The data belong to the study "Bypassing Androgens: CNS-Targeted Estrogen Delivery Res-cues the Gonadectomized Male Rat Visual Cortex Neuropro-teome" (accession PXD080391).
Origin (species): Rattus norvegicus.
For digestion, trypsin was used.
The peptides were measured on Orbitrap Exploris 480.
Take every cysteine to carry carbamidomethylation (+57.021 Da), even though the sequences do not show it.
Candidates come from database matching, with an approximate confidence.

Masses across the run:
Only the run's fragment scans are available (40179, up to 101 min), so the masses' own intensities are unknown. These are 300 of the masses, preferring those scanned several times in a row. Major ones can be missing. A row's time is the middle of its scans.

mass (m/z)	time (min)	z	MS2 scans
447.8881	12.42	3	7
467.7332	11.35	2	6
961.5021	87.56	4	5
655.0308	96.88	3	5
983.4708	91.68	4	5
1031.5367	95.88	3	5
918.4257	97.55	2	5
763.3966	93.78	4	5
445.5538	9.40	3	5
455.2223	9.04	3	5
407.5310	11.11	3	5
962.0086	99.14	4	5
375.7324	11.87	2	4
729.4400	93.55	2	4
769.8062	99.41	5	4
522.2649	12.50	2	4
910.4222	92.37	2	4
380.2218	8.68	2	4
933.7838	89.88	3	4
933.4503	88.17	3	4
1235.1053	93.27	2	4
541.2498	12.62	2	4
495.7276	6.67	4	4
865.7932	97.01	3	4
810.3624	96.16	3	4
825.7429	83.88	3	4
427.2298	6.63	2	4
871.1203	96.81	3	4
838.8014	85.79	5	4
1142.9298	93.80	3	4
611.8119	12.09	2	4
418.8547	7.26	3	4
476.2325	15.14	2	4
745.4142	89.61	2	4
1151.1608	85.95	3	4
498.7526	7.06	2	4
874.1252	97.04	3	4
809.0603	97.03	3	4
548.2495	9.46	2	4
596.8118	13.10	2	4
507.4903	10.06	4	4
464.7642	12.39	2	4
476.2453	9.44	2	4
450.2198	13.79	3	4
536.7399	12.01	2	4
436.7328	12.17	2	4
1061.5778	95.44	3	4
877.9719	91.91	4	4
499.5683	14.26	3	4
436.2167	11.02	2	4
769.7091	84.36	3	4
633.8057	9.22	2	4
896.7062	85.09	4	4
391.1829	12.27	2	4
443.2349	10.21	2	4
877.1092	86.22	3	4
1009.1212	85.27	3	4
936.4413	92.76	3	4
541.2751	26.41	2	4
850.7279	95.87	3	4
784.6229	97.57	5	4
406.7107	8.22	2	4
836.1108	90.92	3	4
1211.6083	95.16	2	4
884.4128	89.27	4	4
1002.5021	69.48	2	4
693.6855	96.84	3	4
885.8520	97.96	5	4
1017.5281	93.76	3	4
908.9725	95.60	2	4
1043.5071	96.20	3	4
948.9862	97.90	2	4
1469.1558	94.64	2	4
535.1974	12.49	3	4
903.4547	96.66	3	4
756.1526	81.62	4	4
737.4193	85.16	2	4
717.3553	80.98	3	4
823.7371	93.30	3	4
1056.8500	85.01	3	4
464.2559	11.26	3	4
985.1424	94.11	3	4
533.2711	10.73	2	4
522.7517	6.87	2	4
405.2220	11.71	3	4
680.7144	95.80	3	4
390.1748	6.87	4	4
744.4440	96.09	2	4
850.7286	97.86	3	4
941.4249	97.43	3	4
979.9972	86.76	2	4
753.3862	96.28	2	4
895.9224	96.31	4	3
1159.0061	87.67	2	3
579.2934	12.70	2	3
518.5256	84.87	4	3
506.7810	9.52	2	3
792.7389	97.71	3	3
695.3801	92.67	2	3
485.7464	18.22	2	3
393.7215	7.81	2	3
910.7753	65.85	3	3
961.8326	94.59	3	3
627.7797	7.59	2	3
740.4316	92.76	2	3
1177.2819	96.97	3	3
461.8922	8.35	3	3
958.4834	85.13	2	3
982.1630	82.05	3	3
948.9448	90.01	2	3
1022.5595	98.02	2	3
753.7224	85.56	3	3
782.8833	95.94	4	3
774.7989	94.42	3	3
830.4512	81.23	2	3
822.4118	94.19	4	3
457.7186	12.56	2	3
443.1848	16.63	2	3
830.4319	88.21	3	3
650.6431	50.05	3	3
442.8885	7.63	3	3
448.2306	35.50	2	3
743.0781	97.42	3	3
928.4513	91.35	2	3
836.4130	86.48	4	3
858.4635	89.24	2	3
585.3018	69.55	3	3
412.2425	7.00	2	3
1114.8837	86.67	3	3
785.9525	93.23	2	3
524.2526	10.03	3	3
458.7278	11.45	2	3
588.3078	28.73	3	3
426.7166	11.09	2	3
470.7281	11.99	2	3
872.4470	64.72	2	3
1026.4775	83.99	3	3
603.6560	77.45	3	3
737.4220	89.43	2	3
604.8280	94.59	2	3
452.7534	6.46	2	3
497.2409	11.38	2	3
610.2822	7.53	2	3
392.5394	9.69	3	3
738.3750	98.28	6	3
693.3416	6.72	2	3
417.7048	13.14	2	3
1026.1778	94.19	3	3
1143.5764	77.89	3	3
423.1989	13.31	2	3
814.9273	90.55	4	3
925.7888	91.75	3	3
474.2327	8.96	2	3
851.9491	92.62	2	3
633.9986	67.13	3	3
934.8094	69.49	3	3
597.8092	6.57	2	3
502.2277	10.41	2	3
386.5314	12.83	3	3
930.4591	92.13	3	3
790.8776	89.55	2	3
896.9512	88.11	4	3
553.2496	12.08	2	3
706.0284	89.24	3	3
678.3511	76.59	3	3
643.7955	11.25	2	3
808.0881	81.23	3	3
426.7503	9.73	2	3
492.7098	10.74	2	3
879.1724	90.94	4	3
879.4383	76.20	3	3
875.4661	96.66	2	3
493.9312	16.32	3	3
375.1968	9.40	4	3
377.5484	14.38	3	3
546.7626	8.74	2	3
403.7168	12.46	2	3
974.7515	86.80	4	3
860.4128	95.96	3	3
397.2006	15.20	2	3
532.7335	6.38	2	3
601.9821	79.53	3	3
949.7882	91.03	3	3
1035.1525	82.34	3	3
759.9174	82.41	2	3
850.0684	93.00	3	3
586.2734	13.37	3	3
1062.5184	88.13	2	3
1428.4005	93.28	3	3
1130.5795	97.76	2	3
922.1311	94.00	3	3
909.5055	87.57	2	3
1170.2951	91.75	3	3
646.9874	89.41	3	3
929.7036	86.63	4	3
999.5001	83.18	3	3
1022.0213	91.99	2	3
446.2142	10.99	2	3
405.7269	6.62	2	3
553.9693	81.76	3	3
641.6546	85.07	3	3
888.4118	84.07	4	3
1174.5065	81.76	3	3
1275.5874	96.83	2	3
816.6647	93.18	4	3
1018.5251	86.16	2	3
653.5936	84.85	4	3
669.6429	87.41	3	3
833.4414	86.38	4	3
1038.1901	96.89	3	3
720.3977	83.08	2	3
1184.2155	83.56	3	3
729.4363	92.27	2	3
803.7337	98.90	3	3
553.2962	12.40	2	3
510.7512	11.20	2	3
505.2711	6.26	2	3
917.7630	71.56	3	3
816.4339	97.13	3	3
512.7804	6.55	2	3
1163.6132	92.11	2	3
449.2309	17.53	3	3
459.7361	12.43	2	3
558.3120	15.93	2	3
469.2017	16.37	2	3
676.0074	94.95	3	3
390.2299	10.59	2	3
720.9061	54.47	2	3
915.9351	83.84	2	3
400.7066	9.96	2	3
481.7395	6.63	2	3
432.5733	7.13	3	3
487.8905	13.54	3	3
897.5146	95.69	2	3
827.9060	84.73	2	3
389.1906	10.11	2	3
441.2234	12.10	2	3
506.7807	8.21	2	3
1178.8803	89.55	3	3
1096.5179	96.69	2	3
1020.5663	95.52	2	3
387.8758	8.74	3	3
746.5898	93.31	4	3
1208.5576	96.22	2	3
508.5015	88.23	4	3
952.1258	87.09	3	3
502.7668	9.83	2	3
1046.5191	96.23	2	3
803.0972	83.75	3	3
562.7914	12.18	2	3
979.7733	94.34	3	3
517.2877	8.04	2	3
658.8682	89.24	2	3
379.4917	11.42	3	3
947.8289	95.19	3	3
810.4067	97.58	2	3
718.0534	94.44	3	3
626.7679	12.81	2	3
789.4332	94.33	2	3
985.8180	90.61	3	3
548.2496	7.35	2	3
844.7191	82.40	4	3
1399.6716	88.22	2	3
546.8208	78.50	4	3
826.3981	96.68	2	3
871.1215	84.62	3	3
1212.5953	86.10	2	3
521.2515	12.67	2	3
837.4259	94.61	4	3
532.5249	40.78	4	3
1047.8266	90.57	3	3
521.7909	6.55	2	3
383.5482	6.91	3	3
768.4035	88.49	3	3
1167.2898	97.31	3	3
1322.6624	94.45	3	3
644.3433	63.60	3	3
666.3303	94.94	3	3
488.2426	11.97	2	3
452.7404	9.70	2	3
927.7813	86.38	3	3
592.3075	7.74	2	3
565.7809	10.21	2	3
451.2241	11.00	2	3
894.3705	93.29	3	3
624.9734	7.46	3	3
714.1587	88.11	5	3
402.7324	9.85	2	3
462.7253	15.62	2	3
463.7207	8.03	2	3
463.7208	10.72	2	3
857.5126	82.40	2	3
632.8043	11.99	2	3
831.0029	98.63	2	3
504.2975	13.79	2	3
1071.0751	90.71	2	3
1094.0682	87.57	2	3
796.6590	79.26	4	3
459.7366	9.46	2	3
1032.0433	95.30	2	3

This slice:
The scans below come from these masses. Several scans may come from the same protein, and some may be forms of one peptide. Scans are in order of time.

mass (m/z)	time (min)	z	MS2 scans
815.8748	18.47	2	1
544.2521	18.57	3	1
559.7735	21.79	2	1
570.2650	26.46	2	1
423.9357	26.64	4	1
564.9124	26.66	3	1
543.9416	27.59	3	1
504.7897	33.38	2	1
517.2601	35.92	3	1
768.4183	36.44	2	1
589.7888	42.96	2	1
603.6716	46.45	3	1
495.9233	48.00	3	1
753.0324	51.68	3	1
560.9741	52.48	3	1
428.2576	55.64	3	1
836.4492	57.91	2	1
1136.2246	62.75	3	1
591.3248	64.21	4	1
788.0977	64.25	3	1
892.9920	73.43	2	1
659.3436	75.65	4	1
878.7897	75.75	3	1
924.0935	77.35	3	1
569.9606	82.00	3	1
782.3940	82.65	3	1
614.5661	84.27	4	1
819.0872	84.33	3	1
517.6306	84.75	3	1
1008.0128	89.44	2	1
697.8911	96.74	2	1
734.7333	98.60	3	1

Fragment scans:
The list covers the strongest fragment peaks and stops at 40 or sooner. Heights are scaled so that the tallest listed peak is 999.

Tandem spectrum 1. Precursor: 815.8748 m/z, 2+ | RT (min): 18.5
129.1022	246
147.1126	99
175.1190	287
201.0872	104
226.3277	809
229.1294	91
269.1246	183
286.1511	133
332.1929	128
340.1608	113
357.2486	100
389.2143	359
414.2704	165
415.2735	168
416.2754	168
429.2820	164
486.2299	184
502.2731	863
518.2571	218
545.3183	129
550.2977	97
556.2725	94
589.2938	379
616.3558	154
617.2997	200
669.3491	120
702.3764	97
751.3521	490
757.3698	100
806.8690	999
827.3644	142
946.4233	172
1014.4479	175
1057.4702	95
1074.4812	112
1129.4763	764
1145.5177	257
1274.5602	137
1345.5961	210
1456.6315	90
Peak identities: 175.1190 = y1; 502.2731 = y4; 617.2997 = y5; 946.4233 = y8; 1074.4812 = y9; 1145.5177 = y10; 1274.5602 = y11; 1345.5961 = y12; 751.3521 = y13++; 286.1511 = b2; 486.2299 = b4; 1014.4479 = b9; 1129.4763 = b10; 1456.6315 = b13; 229.1294 = y2-NH3; 269.1246 = b2-NH3; 340.1608 = b3-NH3; 806.8690 = p-H2O++; 201.0872 = int AE
Rank 1: ERAEAQEAEDQQAR
Confidence: 99%
Source protein: a variant or close relative of ProSAAS (Pcsk1n, Q9QXU9)

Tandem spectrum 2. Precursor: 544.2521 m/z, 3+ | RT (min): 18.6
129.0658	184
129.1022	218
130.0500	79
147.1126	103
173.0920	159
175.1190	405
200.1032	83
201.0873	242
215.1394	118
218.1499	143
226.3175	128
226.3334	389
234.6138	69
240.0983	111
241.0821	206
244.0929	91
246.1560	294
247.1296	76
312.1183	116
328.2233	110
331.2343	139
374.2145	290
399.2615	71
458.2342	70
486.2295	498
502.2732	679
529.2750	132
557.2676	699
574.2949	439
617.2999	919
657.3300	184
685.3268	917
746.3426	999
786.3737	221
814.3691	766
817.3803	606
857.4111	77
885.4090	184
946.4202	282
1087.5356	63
The same neutral mass as scan 1, in a different charge state and at about the same time. The peaks in common include that scan's b4, y1, y4, y5 and y8.
Peak identities: 175.1190 = y1; 246.1560 = y2; 374.2145 = y3; 502.2732 = y4; 617.2999 = y5; 746.3426 = y6; 817.3803 = y7; 946.4202 = y8; 486.2295 = b4; 557.2676 = b5; 685.3268 = b6; 814.3691 = b7; 885.4090 = b8; 234.6138 = b4-H2O++; 458.2342 = a4; 529.2750 = a5; 657.3300 = a6; 786.3737 = a7; 857.4111 = a8; 173.0920 = int AE-CO; 200.1032 = int AQ; 201.0873 = int AE; 244.0929 = int DQ
Rank 1: ERAEAQEAEDQQAR
Confidence: 99%
Source protein: a variant or close relative of ProSAAS (Pcsk1n, Q9QXU9)

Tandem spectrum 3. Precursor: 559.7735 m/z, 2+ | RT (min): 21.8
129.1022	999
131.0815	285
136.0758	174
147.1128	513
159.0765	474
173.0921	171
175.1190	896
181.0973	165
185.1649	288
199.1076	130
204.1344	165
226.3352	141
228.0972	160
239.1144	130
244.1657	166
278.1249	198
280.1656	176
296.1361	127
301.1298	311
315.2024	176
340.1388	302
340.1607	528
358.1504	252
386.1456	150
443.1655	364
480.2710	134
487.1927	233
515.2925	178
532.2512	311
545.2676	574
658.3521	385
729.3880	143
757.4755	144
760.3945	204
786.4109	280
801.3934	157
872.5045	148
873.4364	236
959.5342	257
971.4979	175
Peak identities: 175.1190 = y1; 545.2676 = y5; 658.3521 = y6; 729.3880 = y7; 786.4109 = y8; 873.4364 = y9; 159.0765 = b2; 228.0972 = b3-H2O; 131.0815 = a2
Rank 1: TGSSGALGPSER
Confidence: 99%
Source protein: Protein phosphatase 1 regulatory subunit (Ppp1r12c, A0A0G2K4R1)

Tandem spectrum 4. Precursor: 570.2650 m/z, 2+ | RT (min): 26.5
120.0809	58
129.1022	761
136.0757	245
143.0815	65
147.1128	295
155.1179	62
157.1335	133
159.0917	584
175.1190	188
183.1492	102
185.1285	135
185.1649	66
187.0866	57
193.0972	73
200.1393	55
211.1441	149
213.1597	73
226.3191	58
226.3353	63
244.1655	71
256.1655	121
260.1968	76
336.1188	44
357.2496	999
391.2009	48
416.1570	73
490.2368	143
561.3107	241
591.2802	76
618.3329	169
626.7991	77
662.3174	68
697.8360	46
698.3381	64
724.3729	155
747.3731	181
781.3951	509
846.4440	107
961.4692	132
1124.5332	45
Peak identities: 175.1190 = y1; 561.3107 = y5; 724.3729 = y6; 781.3951 = y7; 391.2009 = y7++; 416.1570 = b4; 136.0757 = immonium Y; 159.0917 = immonium W
Rank 1: DGWGYGSNKR
Confidence: 90%
Source protein: Scaffold attachment factor B1 (Safb, O88453)
Probable co-eluting peptide: KALAAAGYDVEKNNSR [z=3] - 200.1393 = b2; 490.2368 = y4; 618.3329 = y5; 747.3731 = y6; 846.4440 = y7; 961.4692 = y8; 1124.5332 = y9

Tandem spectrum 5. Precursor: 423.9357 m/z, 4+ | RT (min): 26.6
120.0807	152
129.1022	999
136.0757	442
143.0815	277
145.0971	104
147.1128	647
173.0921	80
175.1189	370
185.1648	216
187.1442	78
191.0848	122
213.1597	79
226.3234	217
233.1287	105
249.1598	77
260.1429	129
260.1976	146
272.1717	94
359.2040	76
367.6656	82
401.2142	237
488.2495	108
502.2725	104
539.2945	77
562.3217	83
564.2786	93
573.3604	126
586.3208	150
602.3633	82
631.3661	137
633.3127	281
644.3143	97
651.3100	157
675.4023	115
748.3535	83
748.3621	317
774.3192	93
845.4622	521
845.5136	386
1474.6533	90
Peak identities: 175.1189 = y1; 401.2142 = y3; 564.2786 = y4; 1474.6533 = y12; 191.0848 = a2; 136.0757 = immonium Y
Rank 1: SMMGDREGQHYPER
Confidence: 90%
Source protein: Scaffold attachment factor B1 (Safb, O88453)

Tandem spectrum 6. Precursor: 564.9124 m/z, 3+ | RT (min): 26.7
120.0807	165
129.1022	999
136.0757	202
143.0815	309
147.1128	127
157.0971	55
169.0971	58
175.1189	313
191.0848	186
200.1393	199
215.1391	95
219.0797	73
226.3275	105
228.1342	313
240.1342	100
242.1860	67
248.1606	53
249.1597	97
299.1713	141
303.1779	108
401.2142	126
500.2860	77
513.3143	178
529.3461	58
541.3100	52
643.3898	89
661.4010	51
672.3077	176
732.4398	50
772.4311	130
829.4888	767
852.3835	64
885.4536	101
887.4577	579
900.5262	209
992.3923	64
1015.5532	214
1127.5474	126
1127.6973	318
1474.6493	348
The same neutral mass as scan 5, at another charge and at about the same time. The peaks in common include scan 5's y1, y3 and y12.
Peak identities: 175.1189 = y1; 401.2142 = y3; 672.3077 = y11++; 1474.6493 = y12; 219.0797 = b2; 992.3923 = b9; 191.0848 = a2; 136.0757 = immonium Y
Rank 1: SMMGDREGQHYPER
Confidence: 90%
Source protein: Scaffold attachment factor B1 (Safb, O88453)

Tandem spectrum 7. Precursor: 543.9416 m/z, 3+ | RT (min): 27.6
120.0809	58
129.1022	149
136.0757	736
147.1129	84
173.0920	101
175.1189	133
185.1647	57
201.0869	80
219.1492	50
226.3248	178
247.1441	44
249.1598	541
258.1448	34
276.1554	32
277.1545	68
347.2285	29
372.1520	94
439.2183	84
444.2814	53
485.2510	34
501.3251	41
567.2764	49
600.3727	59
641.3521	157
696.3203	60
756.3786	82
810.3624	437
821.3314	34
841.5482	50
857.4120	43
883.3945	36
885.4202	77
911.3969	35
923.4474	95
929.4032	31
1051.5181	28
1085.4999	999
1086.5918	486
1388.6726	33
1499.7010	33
Peak identities: 175.1189 = y1; 1388.6726 = y10; 756.3786 = b6; 857.4120 = y6-NH3; 1499.7010 = y11-NH3
Rank 1: LQAQWEREERER
Confidence: 90%
Source protein: Scaffold attachment factor B1 (Safb, O88453)
Probable co-eluting peptide: YINEQYEK [z=2] - 147.1129 = y1; 276.1554 = y2; 277.1545 = b2; 439.2183 = y3; 567.2764 = y4; 696.3203 = y5; 810.3624 = y6; 923.4474 = y7

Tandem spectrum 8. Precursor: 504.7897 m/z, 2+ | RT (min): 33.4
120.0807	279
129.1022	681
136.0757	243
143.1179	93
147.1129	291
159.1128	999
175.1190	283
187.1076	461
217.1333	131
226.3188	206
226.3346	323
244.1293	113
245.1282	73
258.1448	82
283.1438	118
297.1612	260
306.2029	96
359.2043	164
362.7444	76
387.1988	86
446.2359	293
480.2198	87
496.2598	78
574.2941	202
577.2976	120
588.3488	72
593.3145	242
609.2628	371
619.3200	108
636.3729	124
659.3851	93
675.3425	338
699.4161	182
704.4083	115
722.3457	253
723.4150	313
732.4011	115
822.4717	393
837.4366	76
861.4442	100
Peak identities: 147.1129 = y1; 636.3729 = y5; 822.4717 = y7; 187.1076 = b2; 129.1022 = y1-H2O; 159.1128 = a2; 120.0807 = immonium F
Rank 1: SVVSFDKVK
Confidence: 99%
Source protein: Scaffold attachment factor B1 (Safb, O88453)
Probable co-eluting peptide: VDHGAEIITQSPSR [z=3] - 175.1190 = y1; 359.2043 = y3; 446.2359 = y4; 480.2198 = b5; 574.2941 = y5; 609.2628 = b6; 675.3425 = y6; 722.3457 = b7

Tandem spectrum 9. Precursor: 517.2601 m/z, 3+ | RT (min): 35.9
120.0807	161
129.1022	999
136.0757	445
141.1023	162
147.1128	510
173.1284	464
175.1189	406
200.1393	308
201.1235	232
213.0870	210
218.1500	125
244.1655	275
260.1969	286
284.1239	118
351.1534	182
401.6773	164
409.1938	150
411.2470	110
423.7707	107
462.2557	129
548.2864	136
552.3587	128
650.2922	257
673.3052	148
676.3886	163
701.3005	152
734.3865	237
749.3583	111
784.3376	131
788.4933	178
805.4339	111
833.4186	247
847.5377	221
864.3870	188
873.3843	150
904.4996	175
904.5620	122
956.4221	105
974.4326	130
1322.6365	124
Peak identities: 147.1128 = y1; 260.1969 = y2; 462.2557 = y4; 676.3886 = y6; 409.1938 = b3; 701.3005 = b5; 351.1534 = b5++; 401.6773 = b6++; 873.3843 = b7; 974.4326 = b8; 129.1022 = y1-H2O; 784.3376 = b6-H2O; 956.4221 = b8-H2O; 673.3052 = a5; 136.0757 = immonium Y
Rank 1: HRDYETATLSDIK isolated at M+1
Confidence: 90%
Source protein: Alpha-actinin-4 (Actn4, Q9QXQ0)

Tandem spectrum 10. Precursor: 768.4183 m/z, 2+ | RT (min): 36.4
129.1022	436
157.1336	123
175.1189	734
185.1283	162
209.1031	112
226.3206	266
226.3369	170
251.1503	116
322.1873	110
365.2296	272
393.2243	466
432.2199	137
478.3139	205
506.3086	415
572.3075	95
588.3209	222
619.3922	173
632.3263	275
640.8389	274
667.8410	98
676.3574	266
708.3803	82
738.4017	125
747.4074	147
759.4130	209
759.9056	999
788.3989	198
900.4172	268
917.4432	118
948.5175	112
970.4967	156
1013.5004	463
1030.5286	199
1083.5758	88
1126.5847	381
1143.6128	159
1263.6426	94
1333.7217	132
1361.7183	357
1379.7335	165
Peak identities: 175.1189 = y1; 432.2199 = y3; 588.3209 = y4; 788.3989 = y6; 917.4432 = y7; 1030.5286 = y8; 1143.6128 = y9; 572.3075 = y9++; 640.8389 = y10++; 676.3574 = y11++; 185.1283 = b2; 393.2243 = b4; 506.3086 = b5; 619.3922 = b6; 948.5175 = b9; 1361.7183 = b12; 900.4172 = y7-NH3; 1013.5004 = y8-NH3; 1126.5847 = y9-NH3; 1263.6426 = y10-NH3; 632.3263 = y10-NH3++; 667.8410 = y11-NH3++; 157.1336 = a2; 365.2296 = a4; 478.3139 = a5; 1333.7217 = a12; 759.4130 = p-H2O++; 759.9056 = p-NH3++; 209.1031 = int AH; 251.1503 = int HL; 322.1873 = int LAH
Rank 1: ALAHLLEAERQER
Confidence: 99%
Source protein: ProSAAS (Pcsk1n, Q9QXU9)

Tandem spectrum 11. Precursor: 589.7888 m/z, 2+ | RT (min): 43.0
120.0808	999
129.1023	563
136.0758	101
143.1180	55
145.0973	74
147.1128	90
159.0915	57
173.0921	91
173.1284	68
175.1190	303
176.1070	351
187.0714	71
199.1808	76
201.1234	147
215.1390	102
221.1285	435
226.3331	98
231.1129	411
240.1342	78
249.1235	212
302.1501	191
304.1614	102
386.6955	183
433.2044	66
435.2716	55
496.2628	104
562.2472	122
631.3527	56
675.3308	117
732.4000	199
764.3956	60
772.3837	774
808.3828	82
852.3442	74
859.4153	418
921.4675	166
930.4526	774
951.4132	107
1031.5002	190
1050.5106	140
Peak identities: 175.1190 = y1; 304.1614 = y2; 433.2044 = y3; 562.2472 = y4; 675.3308 = y5; 772.3837 = y6; 386.6955 = y6++; 859.4153 = y7; 930.4526 = y8; 1031.5002 = y9; 249.1235 = b2; 231.1129 = b2-H2O; 302.1501 = b3-H2O; 221.1285 = a2; 145.0973 = int TA-CO; 173.0921 = int TA; 120.0808 = immonium F
Rank 1: FTASPLEEER
Confidence: 99%
Source protein: Biliverdin reductase A (Blvra, P46844)

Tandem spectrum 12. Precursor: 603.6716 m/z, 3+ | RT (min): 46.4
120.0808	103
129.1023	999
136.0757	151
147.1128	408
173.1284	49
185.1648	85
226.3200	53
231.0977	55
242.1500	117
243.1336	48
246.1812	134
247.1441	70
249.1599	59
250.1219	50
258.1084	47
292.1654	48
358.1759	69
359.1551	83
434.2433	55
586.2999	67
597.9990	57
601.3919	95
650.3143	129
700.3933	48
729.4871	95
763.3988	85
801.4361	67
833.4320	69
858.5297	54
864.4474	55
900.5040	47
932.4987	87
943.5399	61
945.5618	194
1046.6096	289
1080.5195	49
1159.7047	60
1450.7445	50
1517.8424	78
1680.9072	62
Peak identities: 147.1128 = y1; 246.1812 = y2; 601.3919 = y5; 729.4871 = y6; 858.5297 = y7; 945.5618 = y8; 1046.6096 = y9; 1517.8424 = y13; 1680.9072 = y14; 292.1654 = b2; 650.3143 = b5; 763.3988 = b6; 864.4474 = b7; 1080.5195 = b9; 1450.7445 = b12; 129.1023 = y1-H2O; 700.3933 = y12-NH3++; 597.9990 = p-NH3+++; 231.0977 = int TE; 242.1500 = int QI; 243.1336 = int LE; 258.1084 = int EQ; 359.1551 = int TEQ; 136.0757 = immonium Y
Rank 1: KYTEQITSEKLELVK
Confidence: 99%
Source protein: NADH dehydrogenase [ubiquinone] 1 alpha subcomplex subunit 5 (Ndufa5, Q63362)

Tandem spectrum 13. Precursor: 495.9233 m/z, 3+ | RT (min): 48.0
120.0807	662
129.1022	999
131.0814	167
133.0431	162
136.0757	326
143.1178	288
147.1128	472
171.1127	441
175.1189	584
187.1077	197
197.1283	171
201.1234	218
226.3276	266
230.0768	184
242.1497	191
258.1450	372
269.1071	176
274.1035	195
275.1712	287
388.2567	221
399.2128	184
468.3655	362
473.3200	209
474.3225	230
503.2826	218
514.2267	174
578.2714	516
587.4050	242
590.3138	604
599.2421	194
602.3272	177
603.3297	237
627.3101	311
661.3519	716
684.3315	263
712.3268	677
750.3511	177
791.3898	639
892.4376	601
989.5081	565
Peak identities: 147.1128 = y1; 275.1712 = y2; 388.2567 = y3; 503.2826 = y4; 590.3138 = y5; 661.3519 = y6; 712.3268 = b6; 129.1022 = y1-H2O; 258.1450 = y2-NH3; 684.3315 = a6; 242.1497 = int GLA; 274.1035 = int ASD; 133.0431 = immonium C(cam)
Rank 1: IMHCLGLASDIQK
Confidence: 98%
Source protein: Biliverdin reductase A (Blvra, P46844)

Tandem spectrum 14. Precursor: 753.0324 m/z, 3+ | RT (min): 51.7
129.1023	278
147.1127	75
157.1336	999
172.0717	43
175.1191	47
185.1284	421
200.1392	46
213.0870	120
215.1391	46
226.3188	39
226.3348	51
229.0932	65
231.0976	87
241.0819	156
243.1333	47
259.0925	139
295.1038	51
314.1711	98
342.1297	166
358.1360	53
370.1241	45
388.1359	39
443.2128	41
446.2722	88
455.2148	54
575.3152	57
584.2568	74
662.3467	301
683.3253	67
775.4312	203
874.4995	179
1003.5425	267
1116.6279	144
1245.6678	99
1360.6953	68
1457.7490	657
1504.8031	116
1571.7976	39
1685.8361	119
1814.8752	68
Peak identities: 147.1127 = y1; 446.2722 = y4; 575.3152 = y5; 662.3467 = y6; 775.4312 = y7; 874.4995 = y8; 1003.5425 = y9; 1116.6279 = y10; 1245.6678 = y11; 1360.6953 = y12; 1457.7490 = y13; 1571.7976 = y14; 1685.8361 = y16; 1814.8752 = y17; 185.1284 = b2; 314.1711 = b3; 443.2128 = b4; 129.1023 = y1-H2O; 157.1336 = a2; 172.0717 = int GN; 213.0870 = int PD; 215.1391 = int IE-CO; 229.0932 = int GGN; 231.0976 = int EE-CO; 241.0819 = int EE-H2O; 243.1333 = int IE; 259.0925 = int EE; 342.1297 = int PDE; 358.1360 = int EGGN; 370.1241 = int EEE-H2O; 388.1359 = int EEE; 455.2148 = int PDEI; 584.2568 = int PDEIE; 683.3253 = int PDEIEV
Rank 1: AIEEEGGNPDEIEVISEGNKK
Confidence: 99%
Source protein: Scaffold attachment factor B1 (Safb, O88453)

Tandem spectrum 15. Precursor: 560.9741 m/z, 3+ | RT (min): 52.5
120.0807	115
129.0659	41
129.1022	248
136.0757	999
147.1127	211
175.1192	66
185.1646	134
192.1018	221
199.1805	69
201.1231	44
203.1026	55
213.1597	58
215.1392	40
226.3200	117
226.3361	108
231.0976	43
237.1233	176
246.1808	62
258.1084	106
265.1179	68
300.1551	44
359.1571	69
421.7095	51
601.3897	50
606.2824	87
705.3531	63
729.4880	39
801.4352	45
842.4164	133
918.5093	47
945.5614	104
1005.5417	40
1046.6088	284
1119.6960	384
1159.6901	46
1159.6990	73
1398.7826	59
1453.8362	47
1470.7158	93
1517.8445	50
Compared with scan 12, the neutral mass is about 128.09 Da lighter. Shared peaks include scan 12's y1, y2, y5, y6, y8, y9 and y13.
Peak identities: 147.1127 = y1; 246.1808 = y2; 601.3897 = y5; 729.4880 = y6; 945.5614 = y8; 1046.6088 = y9; 1159.6901 = y10; 1517.8445 = y13; 265.1179 = b2; 129.1022 = y1-H2O; 1398.7826 = y12-H2O; 237.1233 = a2; 185.1646 = int LV-CO; 203.1026 = int TE-CO; 213.1597 = int LV; 215.1392 = int IT; 231.0976 = int TE; 258.1084 = int EQ; 359.1571 = int TEQ; 136.0757 = immonium Y
Rank 1: YTEQITSEKLELVK
Confidence: 99%
Source protein: NADH dehydrogenase [ubiquinone] 1 alpha subcomplex subunit 5 (Ndufa5, Q63362)

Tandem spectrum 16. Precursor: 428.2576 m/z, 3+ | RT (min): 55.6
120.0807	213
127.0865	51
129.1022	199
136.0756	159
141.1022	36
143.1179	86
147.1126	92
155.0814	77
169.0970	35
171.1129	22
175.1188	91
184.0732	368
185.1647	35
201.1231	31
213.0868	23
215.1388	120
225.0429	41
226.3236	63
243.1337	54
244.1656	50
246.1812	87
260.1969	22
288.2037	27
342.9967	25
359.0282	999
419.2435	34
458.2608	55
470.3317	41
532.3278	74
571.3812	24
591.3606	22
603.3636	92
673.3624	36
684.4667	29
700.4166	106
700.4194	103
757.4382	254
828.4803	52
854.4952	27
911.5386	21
Peak identities: 147.1126 = y1; 246.1812 = y2; 458.2608 = y4; 828.4803 = y7; 243.1337 = b2; 129.1022 = y1-H2O; 215.1388 = a2
Rank 1: LELVKLEPDVK
Confidence: 90%
Source protein: NADH dehydrogenase [ubiquinone] 1 alpha subcomplex subunit 5 (Ndufa5, Q63362)

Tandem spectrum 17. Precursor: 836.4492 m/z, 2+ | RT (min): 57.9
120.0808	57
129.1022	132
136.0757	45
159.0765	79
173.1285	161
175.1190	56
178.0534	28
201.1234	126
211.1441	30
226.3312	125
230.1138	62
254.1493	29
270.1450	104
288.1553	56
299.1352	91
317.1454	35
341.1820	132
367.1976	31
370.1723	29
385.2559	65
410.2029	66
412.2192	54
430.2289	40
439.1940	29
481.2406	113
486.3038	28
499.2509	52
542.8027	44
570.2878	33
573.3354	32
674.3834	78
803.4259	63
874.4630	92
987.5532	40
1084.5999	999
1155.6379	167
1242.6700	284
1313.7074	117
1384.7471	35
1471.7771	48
Peak identities: 175.1190 = y1; 385.2559 = y3; 486.3038 = y4; 573.3354 = y5; 674.3834 = y6; 803.4259 = y7; 874.4630 = y8; 987.5532 = y9; 1084.5999 = y10; 542.8027 = y10++; 1155.6379 = y11; 1242.6700 = y12; 1313.7074 = y13; 1384.7471 = y14; 1471.7771 = y15; 201.1234 = b2; 288.1553 = b3; 430.2289 = b5; 270.1450 = b3-H2O; 341.1820 = b4-H2O; 412.2192 = b5-H2O; 499.2509 = b6-H2O; 570.2878 = b7-H2O; 173.1285 = a2; 159.0765 = int SA; 211.1441 = int PL; 230.1138 = int SAA; 317.1454 = int SAAS
Rank 1: SLSAASAPLAETSTPLR
Confidence: 99%
Source protein: ProSAAS (Pcsk1n, Q9QXU9)

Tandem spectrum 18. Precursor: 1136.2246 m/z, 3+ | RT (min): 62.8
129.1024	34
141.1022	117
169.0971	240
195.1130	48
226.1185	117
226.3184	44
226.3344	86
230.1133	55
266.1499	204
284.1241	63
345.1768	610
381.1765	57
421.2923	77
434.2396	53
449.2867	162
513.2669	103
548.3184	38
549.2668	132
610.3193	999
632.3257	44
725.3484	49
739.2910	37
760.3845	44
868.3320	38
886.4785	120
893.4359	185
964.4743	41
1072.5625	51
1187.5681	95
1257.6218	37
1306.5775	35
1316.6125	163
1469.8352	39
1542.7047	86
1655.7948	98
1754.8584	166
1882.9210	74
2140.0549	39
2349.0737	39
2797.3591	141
Peak identities: 345.1768 = y4; 513.2669 = y6; 610.3193 = y7; 725.3484 = y8; 893.4359 = y10; 964.4743 = y11; 449.2867 = b4; 886.4785 = b8; 1187.5681 = b11; 1316.6125 = b12; 1542.7047 = b14; 1655.7948 = b15; 1754.8584 = b16; 1882.9210 = b17; 2140.0549 = b19; 1257.6218 = b23++; 2797.3591 = b26; 230.1133 = y3-H2O; 421.2923 = a4; 141.1022 = int AP-CO; 169.0971 = int AP; 195.1130 = int PP; 226.1185 = int PQ; 266.1499 = int PPA; 284.1241 = int PAD; 381.1765 = int PADP; 434.2396 = int PPAPA; 549.2668 = int PADPPA
Rank 1: VLVHPPQDGEDEPELVQKETTTAPADPPAPAGT
Confidence: 99%
Source protein: ATP-dependent Clp protease proteolytic subunit (Clpp, A6KQT9)

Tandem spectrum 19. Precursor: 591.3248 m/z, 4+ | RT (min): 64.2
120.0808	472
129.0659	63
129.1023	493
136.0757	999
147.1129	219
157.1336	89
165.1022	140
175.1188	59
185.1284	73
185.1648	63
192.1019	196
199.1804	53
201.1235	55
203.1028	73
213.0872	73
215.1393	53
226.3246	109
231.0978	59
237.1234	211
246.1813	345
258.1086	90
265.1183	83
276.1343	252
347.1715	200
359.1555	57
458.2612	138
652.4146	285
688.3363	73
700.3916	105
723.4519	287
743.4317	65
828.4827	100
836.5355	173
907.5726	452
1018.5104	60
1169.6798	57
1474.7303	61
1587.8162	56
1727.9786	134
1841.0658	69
Relative to scan 15, this peptide measures about 681.37 Da heavier. Shared peaks include scan 15's b2, y1 and y2. Moved by the same mass: scan 15's y9 to 1727.9786 (y15 here), y10 to 1841.0658 (y16 here).
Peak identities: 147.1129 = y1; 246.1813 = y2; 458.2612 = y4; 700.3916 = y6; 828.4827 = y7; 1169.6798 = y10; 1727.9786 = y15; 1841.0658 = y16; 265.1183 = b2; 129.1023 = y1-H2O; 237.1234 = a2; 359.1555 = int TEQ; 136.0757 = immonium Y
Rank 1: YTEQITSEKLELVKLEPDVK
Confidence: 90%
Source protein: NADH dehydrogenase [ubiquinone] 1 alpha subcomplex subunit 5 (Ndufa5, Q63362)
Probable co-eluting peptide: FQAIAPLAVPR [z=2] - 175.1188 = y1; 276.1343 = b2; 347.1715 = b3; 652.4146 = y6; 723.4519 = y7; 836.5355 = y8; 907.5726 = y9

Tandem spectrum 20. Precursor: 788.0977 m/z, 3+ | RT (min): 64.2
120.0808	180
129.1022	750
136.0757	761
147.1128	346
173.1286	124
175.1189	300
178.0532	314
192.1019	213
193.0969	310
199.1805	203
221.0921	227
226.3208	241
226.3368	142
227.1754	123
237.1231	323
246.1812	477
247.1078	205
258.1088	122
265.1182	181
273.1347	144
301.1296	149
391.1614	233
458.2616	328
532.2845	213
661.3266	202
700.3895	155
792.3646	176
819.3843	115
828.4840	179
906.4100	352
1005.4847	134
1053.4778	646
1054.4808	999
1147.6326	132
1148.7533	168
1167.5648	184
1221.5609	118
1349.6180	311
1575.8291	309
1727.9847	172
Same neutral mass as scan 19, at another charge and at about the same time. Recurring here: scan 19's b2, y1, y2, y4, y6, y7 and y15.
Peak identities: 147.1128 = y1; 246.1812 = y2; 458.2616 = y4; 700.3895 = y6; 828.4840 = y7; 1727.9847 = y15; 265.1182 = b2; 129.1022 = y1-H2O; 247.1078 = b2-H2O; 237.1231 = a2; 136.0757 = immonium Y
Rank 1: YTEQITSEKLELVKLEPDVK
Confidence: 90%
Source protein: NADH dehydrogenase [ubiquinone] 1 alpha subcomplex subunit 5 (Ndufa5, Q63362)
Probable co-eluting peptide: GYTSIFNMETQQR [z=2] - 175.1189 = y1; 221.0921 = b2; 532.2845 = y4; 661.3266 = y5; 792.3646 = y6; 906.4100 = y7; 1053.4778 = y8

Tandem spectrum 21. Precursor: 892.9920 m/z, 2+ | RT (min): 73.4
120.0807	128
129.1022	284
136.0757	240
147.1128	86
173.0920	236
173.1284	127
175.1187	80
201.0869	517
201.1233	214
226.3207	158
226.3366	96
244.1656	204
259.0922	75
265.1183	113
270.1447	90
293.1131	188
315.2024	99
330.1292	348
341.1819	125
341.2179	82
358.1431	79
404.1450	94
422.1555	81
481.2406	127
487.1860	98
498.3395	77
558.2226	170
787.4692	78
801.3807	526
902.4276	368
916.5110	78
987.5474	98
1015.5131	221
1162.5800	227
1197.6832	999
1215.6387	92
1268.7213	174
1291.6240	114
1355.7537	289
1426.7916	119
Compared with scan 17, the neutral mass is about 113.09 Da heavier. Shared peaks include that scan's b2. Moved by the same mass: scan 17's y3 to 498.3395 (y4 here), y6 to 787.4692 (y7 here), y7 to 916.5110 (y8 here), y8 to 987.5474 (y9 here), y10 to 1197.6832 (y11 here).
Peak identities: 498.3395 = y4; 787.4692 = y7; 916.5110 = y8; 987.5474 = y9; 1197.6832 = y11; 1268.7213 = y12; 1355.7537 = y13; 1426.7916 = y14; 201.1233 = b2; 270.1447 = b3-H2O; 341.1819 = b4-H2O; 173.1284 = a2
Rank 1: SLSAASAPLAETSTPLRL
Confidence: 99%
Source protein: ProSAAS (Pcsk1n, Q9QXU9)

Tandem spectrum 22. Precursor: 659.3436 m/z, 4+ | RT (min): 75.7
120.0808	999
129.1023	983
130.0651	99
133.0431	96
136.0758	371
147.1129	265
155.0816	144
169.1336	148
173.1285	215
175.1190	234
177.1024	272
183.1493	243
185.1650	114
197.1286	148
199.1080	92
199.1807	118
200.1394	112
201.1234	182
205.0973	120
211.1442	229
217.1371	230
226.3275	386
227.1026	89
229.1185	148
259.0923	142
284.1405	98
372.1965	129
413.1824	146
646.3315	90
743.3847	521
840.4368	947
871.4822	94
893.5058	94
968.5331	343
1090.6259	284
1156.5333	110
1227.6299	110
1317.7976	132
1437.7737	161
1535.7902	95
Peak identities: 147.1129 = y1; 646.3315 = y5; 743.3847 = y6; 372.1965 = y6++; 840.4368 = y7; 1227.6299 = b9; 1437.7737 = b11; 129.1023 = y1-H2O; 413.1824 = int PWE
Rank 1: KMLQWKPWEPLVEEPPANQWK
Confidence: 90%
Source protein: NADH dehydrogenase [ubiquinone] 1 alpha subcomplex subunit 5 (Ndufa5, Q63362)

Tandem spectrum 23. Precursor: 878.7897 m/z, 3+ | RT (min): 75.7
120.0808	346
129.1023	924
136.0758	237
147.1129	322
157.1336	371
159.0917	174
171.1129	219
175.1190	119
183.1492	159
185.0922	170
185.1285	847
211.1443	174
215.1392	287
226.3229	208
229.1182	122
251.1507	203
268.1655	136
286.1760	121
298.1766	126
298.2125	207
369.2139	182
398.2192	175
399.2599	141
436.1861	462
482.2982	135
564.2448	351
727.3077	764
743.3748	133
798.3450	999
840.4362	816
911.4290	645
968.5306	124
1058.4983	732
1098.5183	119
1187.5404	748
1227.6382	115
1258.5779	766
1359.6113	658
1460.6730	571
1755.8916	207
Same neutral mass as scan 22, at another charge and at about the same time. Recurring here: that scan's b9, y1, y6 and y7.
Peak identities: 147.1129 = y1; 743.3748 = y6; 840.4362 = y7; 1098.5183 = y9; 251.1507 = b4++; 1227.6382 = b9; 129.1023 = y1-H2O; 159.0917 = immonium W
Rank 1: KMLQWKPWEPLVEEPPANQWK
Confidence: 90%
Source protein: NADH dehydrogenase [ubiquinone] 1 alpha subcomplex subunit 5 (Ndufa5, Q63362)
Probable co-eluting peptide: LALTTAEFLAYQCEK [z=2] - 185.1285 = b2; 298.2125 = b3; 399.2599 = b4; 436.1861 = y3; 564.2448 = y4; 727.3077 = y5; 798.3450 = y6; 911.4290 = y7; 1058.4983 = y8; 1187.5404 = y9; 1258.5779 = y10; 1460.6730 = y12

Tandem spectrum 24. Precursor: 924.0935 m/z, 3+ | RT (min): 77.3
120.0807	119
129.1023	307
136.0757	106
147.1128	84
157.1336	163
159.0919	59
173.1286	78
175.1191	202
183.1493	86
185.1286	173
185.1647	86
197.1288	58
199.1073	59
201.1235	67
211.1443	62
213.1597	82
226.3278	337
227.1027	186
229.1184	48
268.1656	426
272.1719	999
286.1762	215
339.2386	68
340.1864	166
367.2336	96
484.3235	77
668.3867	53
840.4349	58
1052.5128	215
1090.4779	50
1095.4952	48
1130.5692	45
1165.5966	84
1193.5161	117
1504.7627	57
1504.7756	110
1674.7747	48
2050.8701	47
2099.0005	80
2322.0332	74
Peak identities: 175.1191 = y1; 272.1719 = y2; 1193.5161 = y20++; 185.1286 = b2; 286.1762 = b3; 2322.0332 = y20-CH4SO; 268.1656 = b3-H2O; 367.2336 = b4-H2O; 157.1336 = a2; 173.1286 = int TV-CO; 197.1288 = int VP; 199.1073 = int PE-CO; 201.1235 = int TV; 227.1027 = int PE; 340.1864 = int PEL; 120.0807 = immonium F
Rank 1: ALTVPELTQQMFDSKNM(ox)MAACDPR
Confidence: 30%
Could also be: ALTVPELTQQMFDSKNMM(ox)AACDPR, probability 25%; ALTVPELTQQM(ox)FDSKNMMAACDPR, probability 5%; another sequence or form, probability 40%
The fragments leave the site open.
Source protein: Tubulin beta-2A chain (Tubb2a, P85108) (or a close relative), if the peptide is right

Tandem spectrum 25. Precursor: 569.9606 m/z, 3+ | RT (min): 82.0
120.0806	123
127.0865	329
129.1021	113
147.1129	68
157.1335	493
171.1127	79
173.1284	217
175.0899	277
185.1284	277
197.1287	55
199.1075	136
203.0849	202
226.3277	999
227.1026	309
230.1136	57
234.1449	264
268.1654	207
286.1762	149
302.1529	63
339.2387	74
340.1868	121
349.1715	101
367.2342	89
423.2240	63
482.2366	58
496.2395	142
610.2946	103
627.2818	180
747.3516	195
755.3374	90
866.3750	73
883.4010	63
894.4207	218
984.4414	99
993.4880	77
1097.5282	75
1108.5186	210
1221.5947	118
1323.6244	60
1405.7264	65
Peak identities: 147.1129 = y1; 234.1449 = y2; 349.1715 = y3; 175.0899 = y3++; 496.2395 = y4; 627.2818 = y5; 755.3374 = y6; 883.4010 = y7; 984.4414 = y8; 1097.5282 = y9; 1323.6244 = y11; 185.1284 = b2; 286.1762 = b3; 129.1021 = y1-H2O; 866.3750 = y7-NH3; 268.1654 = b3-H2O; 367.2342 = b4-H2O; 157.1335 = a2; 197.1287 = int VP; 199.1075 = int PE-CO; 227.1026 = int PE; 230.1136 = int TQ; 340.1868 = int PEL; 120.0806 = immonium F
Rank 1: ALTVPELTQQMFDSK
Confidence: 99%
Source protein: Tubulin beta-2A chain (Tubb2a, P85108) (or a close relative)

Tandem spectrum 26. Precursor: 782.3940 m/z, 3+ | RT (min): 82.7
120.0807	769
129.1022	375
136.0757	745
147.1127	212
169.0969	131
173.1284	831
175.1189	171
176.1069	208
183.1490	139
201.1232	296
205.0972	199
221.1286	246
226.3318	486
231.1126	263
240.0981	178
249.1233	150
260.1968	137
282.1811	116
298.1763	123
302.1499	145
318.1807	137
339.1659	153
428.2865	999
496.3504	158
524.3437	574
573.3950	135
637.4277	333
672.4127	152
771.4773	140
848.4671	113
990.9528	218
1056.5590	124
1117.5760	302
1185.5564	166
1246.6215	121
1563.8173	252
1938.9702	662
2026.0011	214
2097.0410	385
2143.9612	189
Compared with scan 11, the neutral mass is about 1166.60 Da heavier. Recurring here: scan 11's b2 and y1. Moved by the same mass: scan 11's y6 to 1938.9702 (y17 here), y7 to 2026.0011 (y18 here), y8 to 2097.0410 (y19 here).
Peak identities: 175.1189 = y1; 1938.9702 = y17; 2026.0011 = y18; 2097.0410 = y19; 249.1233 = b2; 231.1126 = b2-H2O; 302.1499 = b3-H2O; 221.1286 = a2; 298.1763 = int SPL; 120.0807 = immonium F
Rank 1: FTASPLEEERFGFPAFSGISR
Confidence: 60%
Could also be: another sequence or form, probability 40%
Source protein: Biliverdin reductase A (Blvra, P46844), if the peptide is right

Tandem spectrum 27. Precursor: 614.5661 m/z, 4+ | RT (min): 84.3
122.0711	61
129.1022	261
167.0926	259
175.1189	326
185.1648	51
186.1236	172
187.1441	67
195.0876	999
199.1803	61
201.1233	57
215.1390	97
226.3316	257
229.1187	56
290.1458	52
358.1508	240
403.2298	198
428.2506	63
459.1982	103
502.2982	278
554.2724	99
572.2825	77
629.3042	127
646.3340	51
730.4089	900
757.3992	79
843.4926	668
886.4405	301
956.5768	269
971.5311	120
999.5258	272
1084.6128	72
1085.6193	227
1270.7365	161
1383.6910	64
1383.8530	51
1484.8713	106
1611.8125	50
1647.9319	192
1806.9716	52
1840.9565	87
Peak identities: 175.1189 = y1; 1611.8125 = y12; 554.2724 = y8-H2O++; 185.1648 = a2
Rank 1: VLHEEHVELLMEEFEFLRR
Confidence: 60%
Could also be: another sequence or form, probability 40%
Source protein: Biliverdin reductase A (Blvra, P46844), if the peptide is right
Probable co-eluting peptide: GHYTIGKEIIDLVLDR [z=3] - 195.0876 = b2; 290.1458 = y2; 358.1508 = b3; 403.2298 = y3; 459.1982 = b4; 502.2982 = y4; 572.2825 = b5; 629.3042 = b6; 730.4089 = y6; 757.3992 = b7; 843.4926 = y7; 886.4405 = b8; 956.5768 = y8; 999.5258 = b9; 1085.6193 = y9; 1270.7365 = y11; 1484.8713 = y13; 1647.9319 = y14

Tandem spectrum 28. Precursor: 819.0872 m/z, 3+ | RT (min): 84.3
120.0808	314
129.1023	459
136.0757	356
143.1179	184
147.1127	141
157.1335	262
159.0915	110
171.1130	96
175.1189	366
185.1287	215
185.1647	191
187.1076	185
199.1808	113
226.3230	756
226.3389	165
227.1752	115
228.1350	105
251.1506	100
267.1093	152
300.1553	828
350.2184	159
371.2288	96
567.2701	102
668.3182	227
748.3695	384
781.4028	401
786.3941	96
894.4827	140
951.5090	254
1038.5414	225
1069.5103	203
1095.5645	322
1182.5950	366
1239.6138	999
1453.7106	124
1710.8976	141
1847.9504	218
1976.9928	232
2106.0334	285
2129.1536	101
Peak identities: 175.1189 = y1; 1710.8976 = y13; 1847.9504 = y14; 1976.9928 = y15; 2106.0334 = y16; 748.3695 = y17+++; 350.2184 = b3; 185.1647 = a2; 120.0808 = immonium F
Rank 1: VLHEEHVELLMEEFEFLRR
Confidence: 90%
Source protein: Biliverdin reductase A (Blvra, P46844)

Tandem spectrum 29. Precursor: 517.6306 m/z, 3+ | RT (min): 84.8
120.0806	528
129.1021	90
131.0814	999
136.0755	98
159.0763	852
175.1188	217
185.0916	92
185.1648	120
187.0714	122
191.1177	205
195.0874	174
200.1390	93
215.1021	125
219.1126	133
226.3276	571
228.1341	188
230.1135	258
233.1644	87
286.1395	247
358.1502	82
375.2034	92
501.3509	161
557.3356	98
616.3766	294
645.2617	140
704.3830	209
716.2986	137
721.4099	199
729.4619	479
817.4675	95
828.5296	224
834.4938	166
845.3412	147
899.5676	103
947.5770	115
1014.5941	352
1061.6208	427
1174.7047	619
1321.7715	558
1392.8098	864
Peak identities: 175.1188 = y1; 721.4099 = y6; 834.4938 = y7; 947.5770 = y8; 1061.6208 = y9; 1174.7047 = y10; 1321.7715 = y11; 1392.8098 = y12; 159.0763 = b2; 230.1135 = b3; 704.3830 = y6-NH3; 817.4675 = y7-NH3; 131.0814 = a2; 191.1177 = int AF-CO; 200.1390 = int LN-CO; 219.1126 = int AF; 228.1341 = int LN; 375.2034 = int FLN; 120.0806 = immonium F
Rank 1: SAAFLNLIGFVSRR
Confidence: 99%
Source protein: Biliverdin reductase A (Blvra, P46844)
Probable co-eluting peptide: GHYTEGAELVDAVLDVVRK [z=4] - 195.0874 = b2; 358.1502 = b3; 501.3509 = y4; 616.3766 = y5; 645.2617 = b6; 716.2986 = b7; 729.4619 = y6; 828.5296 = y7; 845.3412 = b8; 899.5676 = y8; 1014.5941 = y9

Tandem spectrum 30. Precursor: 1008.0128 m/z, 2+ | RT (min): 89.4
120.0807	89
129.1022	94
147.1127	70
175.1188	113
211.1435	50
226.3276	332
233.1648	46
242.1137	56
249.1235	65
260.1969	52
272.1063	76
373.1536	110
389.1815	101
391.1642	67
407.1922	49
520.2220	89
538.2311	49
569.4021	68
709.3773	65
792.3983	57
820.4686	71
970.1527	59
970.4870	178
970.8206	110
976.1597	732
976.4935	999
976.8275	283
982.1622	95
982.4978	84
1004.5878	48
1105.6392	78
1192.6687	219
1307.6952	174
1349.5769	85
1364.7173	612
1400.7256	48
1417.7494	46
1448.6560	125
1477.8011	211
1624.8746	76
Peak identities: 175.1188 = y1; 820.4686 = y6; 1004.5878 = y8; 1105.6392 = y9; 1192.6687 = y10; 1307.6952 = y11; 1364.7173 = y12; 1477.8011 = y13; 1624.8746 = y14; 391.1642 = b4; 538.2311 = b5; 272.1063 = b3-H2O; 373.1536 = b4-H2O; 520.2220 = b5-H2O; 407.1922 = int SATF; 120.0807 = immonium F
Rank 1: MSATFIGN(deam)STAIQELFKR
Confidence: 99%
Source protein: Tubulin beta-2A chain (Tubb2a, P85108) (or a close relative)

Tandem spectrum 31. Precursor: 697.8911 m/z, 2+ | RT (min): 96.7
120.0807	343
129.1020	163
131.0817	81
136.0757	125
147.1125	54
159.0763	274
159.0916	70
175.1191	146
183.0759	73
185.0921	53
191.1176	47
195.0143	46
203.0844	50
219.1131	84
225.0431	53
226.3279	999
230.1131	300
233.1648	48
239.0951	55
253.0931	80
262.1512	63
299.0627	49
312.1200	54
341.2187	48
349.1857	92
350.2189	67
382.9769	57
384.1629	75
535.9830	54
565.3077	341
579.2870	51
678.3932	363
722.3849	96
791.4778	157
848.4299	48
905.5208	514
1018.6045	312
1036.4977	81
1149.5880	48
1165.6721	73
Relative to scan 29, the neutral mass is about 156.10 Da lighter. Shared peaks include scan 29's b2, b3 and y1. Moved by the same mass: scan 29's y6 to 565.3077 (y5 here), y7 to 678.3932 (y6 here), y8 to 791.4778 (y7 here), y9 to 905.5208 (y8 here), y10 to 1018.6045 (y9 here).
Peak identities: 175.1191 = y1; 262.1512 = y2; 565.3077 = y5; 678.3932 = y6; 791.4778 = y7; 905.5208 = y8; 1018.6045 = y9; 1165.6721 = y10; 159.0763 = b2; 230.1131 = b3; 131.0817 = a2; 191.1176 = int AF-CO; 219.1131 = int AF; 341.2187 = int LNL; 120.0807 = immonium F
Rank 1: SAAFLNLIGFVSR
Confidence: 99%
Source protein: Biliverdin reductase A (Blvra, P46844)

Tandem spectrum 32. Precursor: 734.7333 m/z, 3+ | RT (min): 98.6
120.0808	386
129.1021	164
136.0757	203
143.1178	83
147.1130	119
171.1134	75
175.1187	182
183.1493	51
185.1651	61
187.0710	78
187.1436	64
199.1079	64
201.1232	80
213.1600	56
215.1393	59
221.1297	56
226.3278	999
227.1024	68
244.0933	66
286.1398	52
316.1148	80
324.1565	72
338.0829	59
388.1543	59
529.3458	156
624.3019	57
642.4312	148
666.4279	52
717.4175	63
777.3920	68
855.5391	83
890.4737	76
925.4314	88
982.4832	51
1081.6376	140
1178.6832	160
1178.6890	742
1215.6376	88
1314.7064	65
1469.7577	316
Peak identities: 175.1187 = y1; 529.3458 = y5; 642.4312 = y6; 855.5391 = y8; 1081.6376 = y10; 1178.6890 = y11; 171.1134 = b2; 286.1398 = b3; 925.4314 = b9; 624.3019 = b6-H2O; 143.1178 = a2; 324.1565 = int PPE
Rank 1: AVDQDLGPEVPPENVLGALLR
Confidence: 90%
Source protein: ProSAAS (Pcsk1n, Q9QXU9)

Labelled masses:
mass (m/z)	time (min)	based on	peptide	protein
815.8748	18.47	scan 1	ERAEAQEAEDQQAR	a variant or close relative of Pcsk1n
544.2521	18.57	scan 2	ERAEAQEAEDQQAR	a variant or close relative of Pcsk1n
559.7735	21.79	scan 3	TGSSGALGPSER	Ppp1r12c
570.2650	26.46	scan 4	DGWGYGSNKR	Safb
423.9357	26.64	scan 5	SMMGDREGQHYPER	Safb
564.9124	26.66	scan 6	SMMGDREGQHYPER	Safb
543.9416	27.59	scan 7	LQAQWEREERER	Safb
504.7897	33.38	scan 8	SVVSFDKVK	Safb
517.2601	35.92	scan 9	HRDYETATLSDIK isolated at M+1	Actn4
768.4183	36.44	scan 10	ALAHLLEAERQER	Pcsk1n
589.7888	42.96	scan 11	FTASPLEEER	Blvra
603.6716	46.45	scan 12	KYTEQITSEKLELVK	Ndufa5
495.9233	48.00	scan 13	IMHCLGLASDIQK	Blvra
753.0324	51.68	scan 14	AIEEEGGNPDEIEVISEGNKK	Safb
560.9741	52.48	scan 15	YTEQITSEKLELVK	Ndufa5
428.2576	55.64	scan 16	LELVKLEPDVK	Ndufa5
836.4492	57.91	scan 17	SLSAASAPLAETSTPLR	Pcsk1n
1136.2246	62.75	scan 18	VLVHPPQDGEDEPELVQKETTTAPADPPAPAGT	Clpp
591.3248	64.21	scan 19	YTEQITSEKLELVKLEPDVK	Ndufa5
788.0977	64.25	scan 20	YTEQITSEKLELVKLEPDVK	Ndufa5
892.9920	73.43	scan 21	SLSAASAPLAETSTPLRL	Pcsk1n
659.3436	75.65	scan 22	KMLQWKPWEPLVEEPPANQWK	Ndufa5
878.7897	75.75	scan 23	KMLQWKPWEPLVEEPPANQWK	Ndufa5
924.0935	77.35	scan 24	ALTVPELTQQMFDSKNM(ox)MAACDPR (only a guess)	Tubb2a (or a close relative), if the peptide is right
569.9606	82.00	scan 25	ALTVPELTQQMFDSK	Tubb2a (or a close relative)
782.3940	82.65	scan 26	FTASPLEEERFGFPAFSGISR (uncertain)	Blvra, if the peptide is right
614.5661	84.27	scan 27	VLHEEHVELLMEEFEFLRR (uncertain)	Blvra, if the peptide is right
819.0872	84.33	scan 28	VLHEEHVELLMEEFEFLRR	Blvra
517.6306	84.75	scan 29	SAAFLNLIGFVSRR	Blvra
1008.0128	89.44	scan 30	MSATFIGN(deam)STAIQELFKR	Tubb2a (or a close relative)
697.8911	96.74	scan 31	SAAFLNLIGFVSR	Blvra
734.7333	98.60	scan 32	AVDQDLGPEVPPENVLGALLR	Pcsk1n

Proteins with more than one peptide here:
- Scans 1, 2, 10, 17, 21 and 32: 5 peptides of ProSAAS (Pcsk1n, Q9QXU9) or of its close relatives.
- Scans 4, 5, 6, 7, 8 and 14: 5 peptides of Scaffold attachment factor B1 (Safb, O88453). These scans cover residues 64-84, 623-631, 656-667, 794-807 and 820-829 of its 931 residues.
- Scans 11, 13, 28, 29 and 31: 5 peptides of Biliverdin reductase A (Blvra, P46844). These scans cover residues 32-45, 119-137, 151-160 and 277-289 of its 295 residues. Scans 26 and 27 may belong here too.
- Scans 12, 15, 16, 19, 20, 22 and 23: 5 peptides of NADH dehydrogenase [ubiquinone] 1 alpha subcomplex subunit 5 (Ndufa5, Q63362). These scans cover residues 46-66 and 93-113 of its 116 residues.
- Scans 25 and 30: 2 peptides of Tubulin beta-2A chain (Tubb2a, P85108). These scans cover residues 283-297 and 363-380 of its 445 residues. Each could also come from a close relative. Scan 24 may belong here too.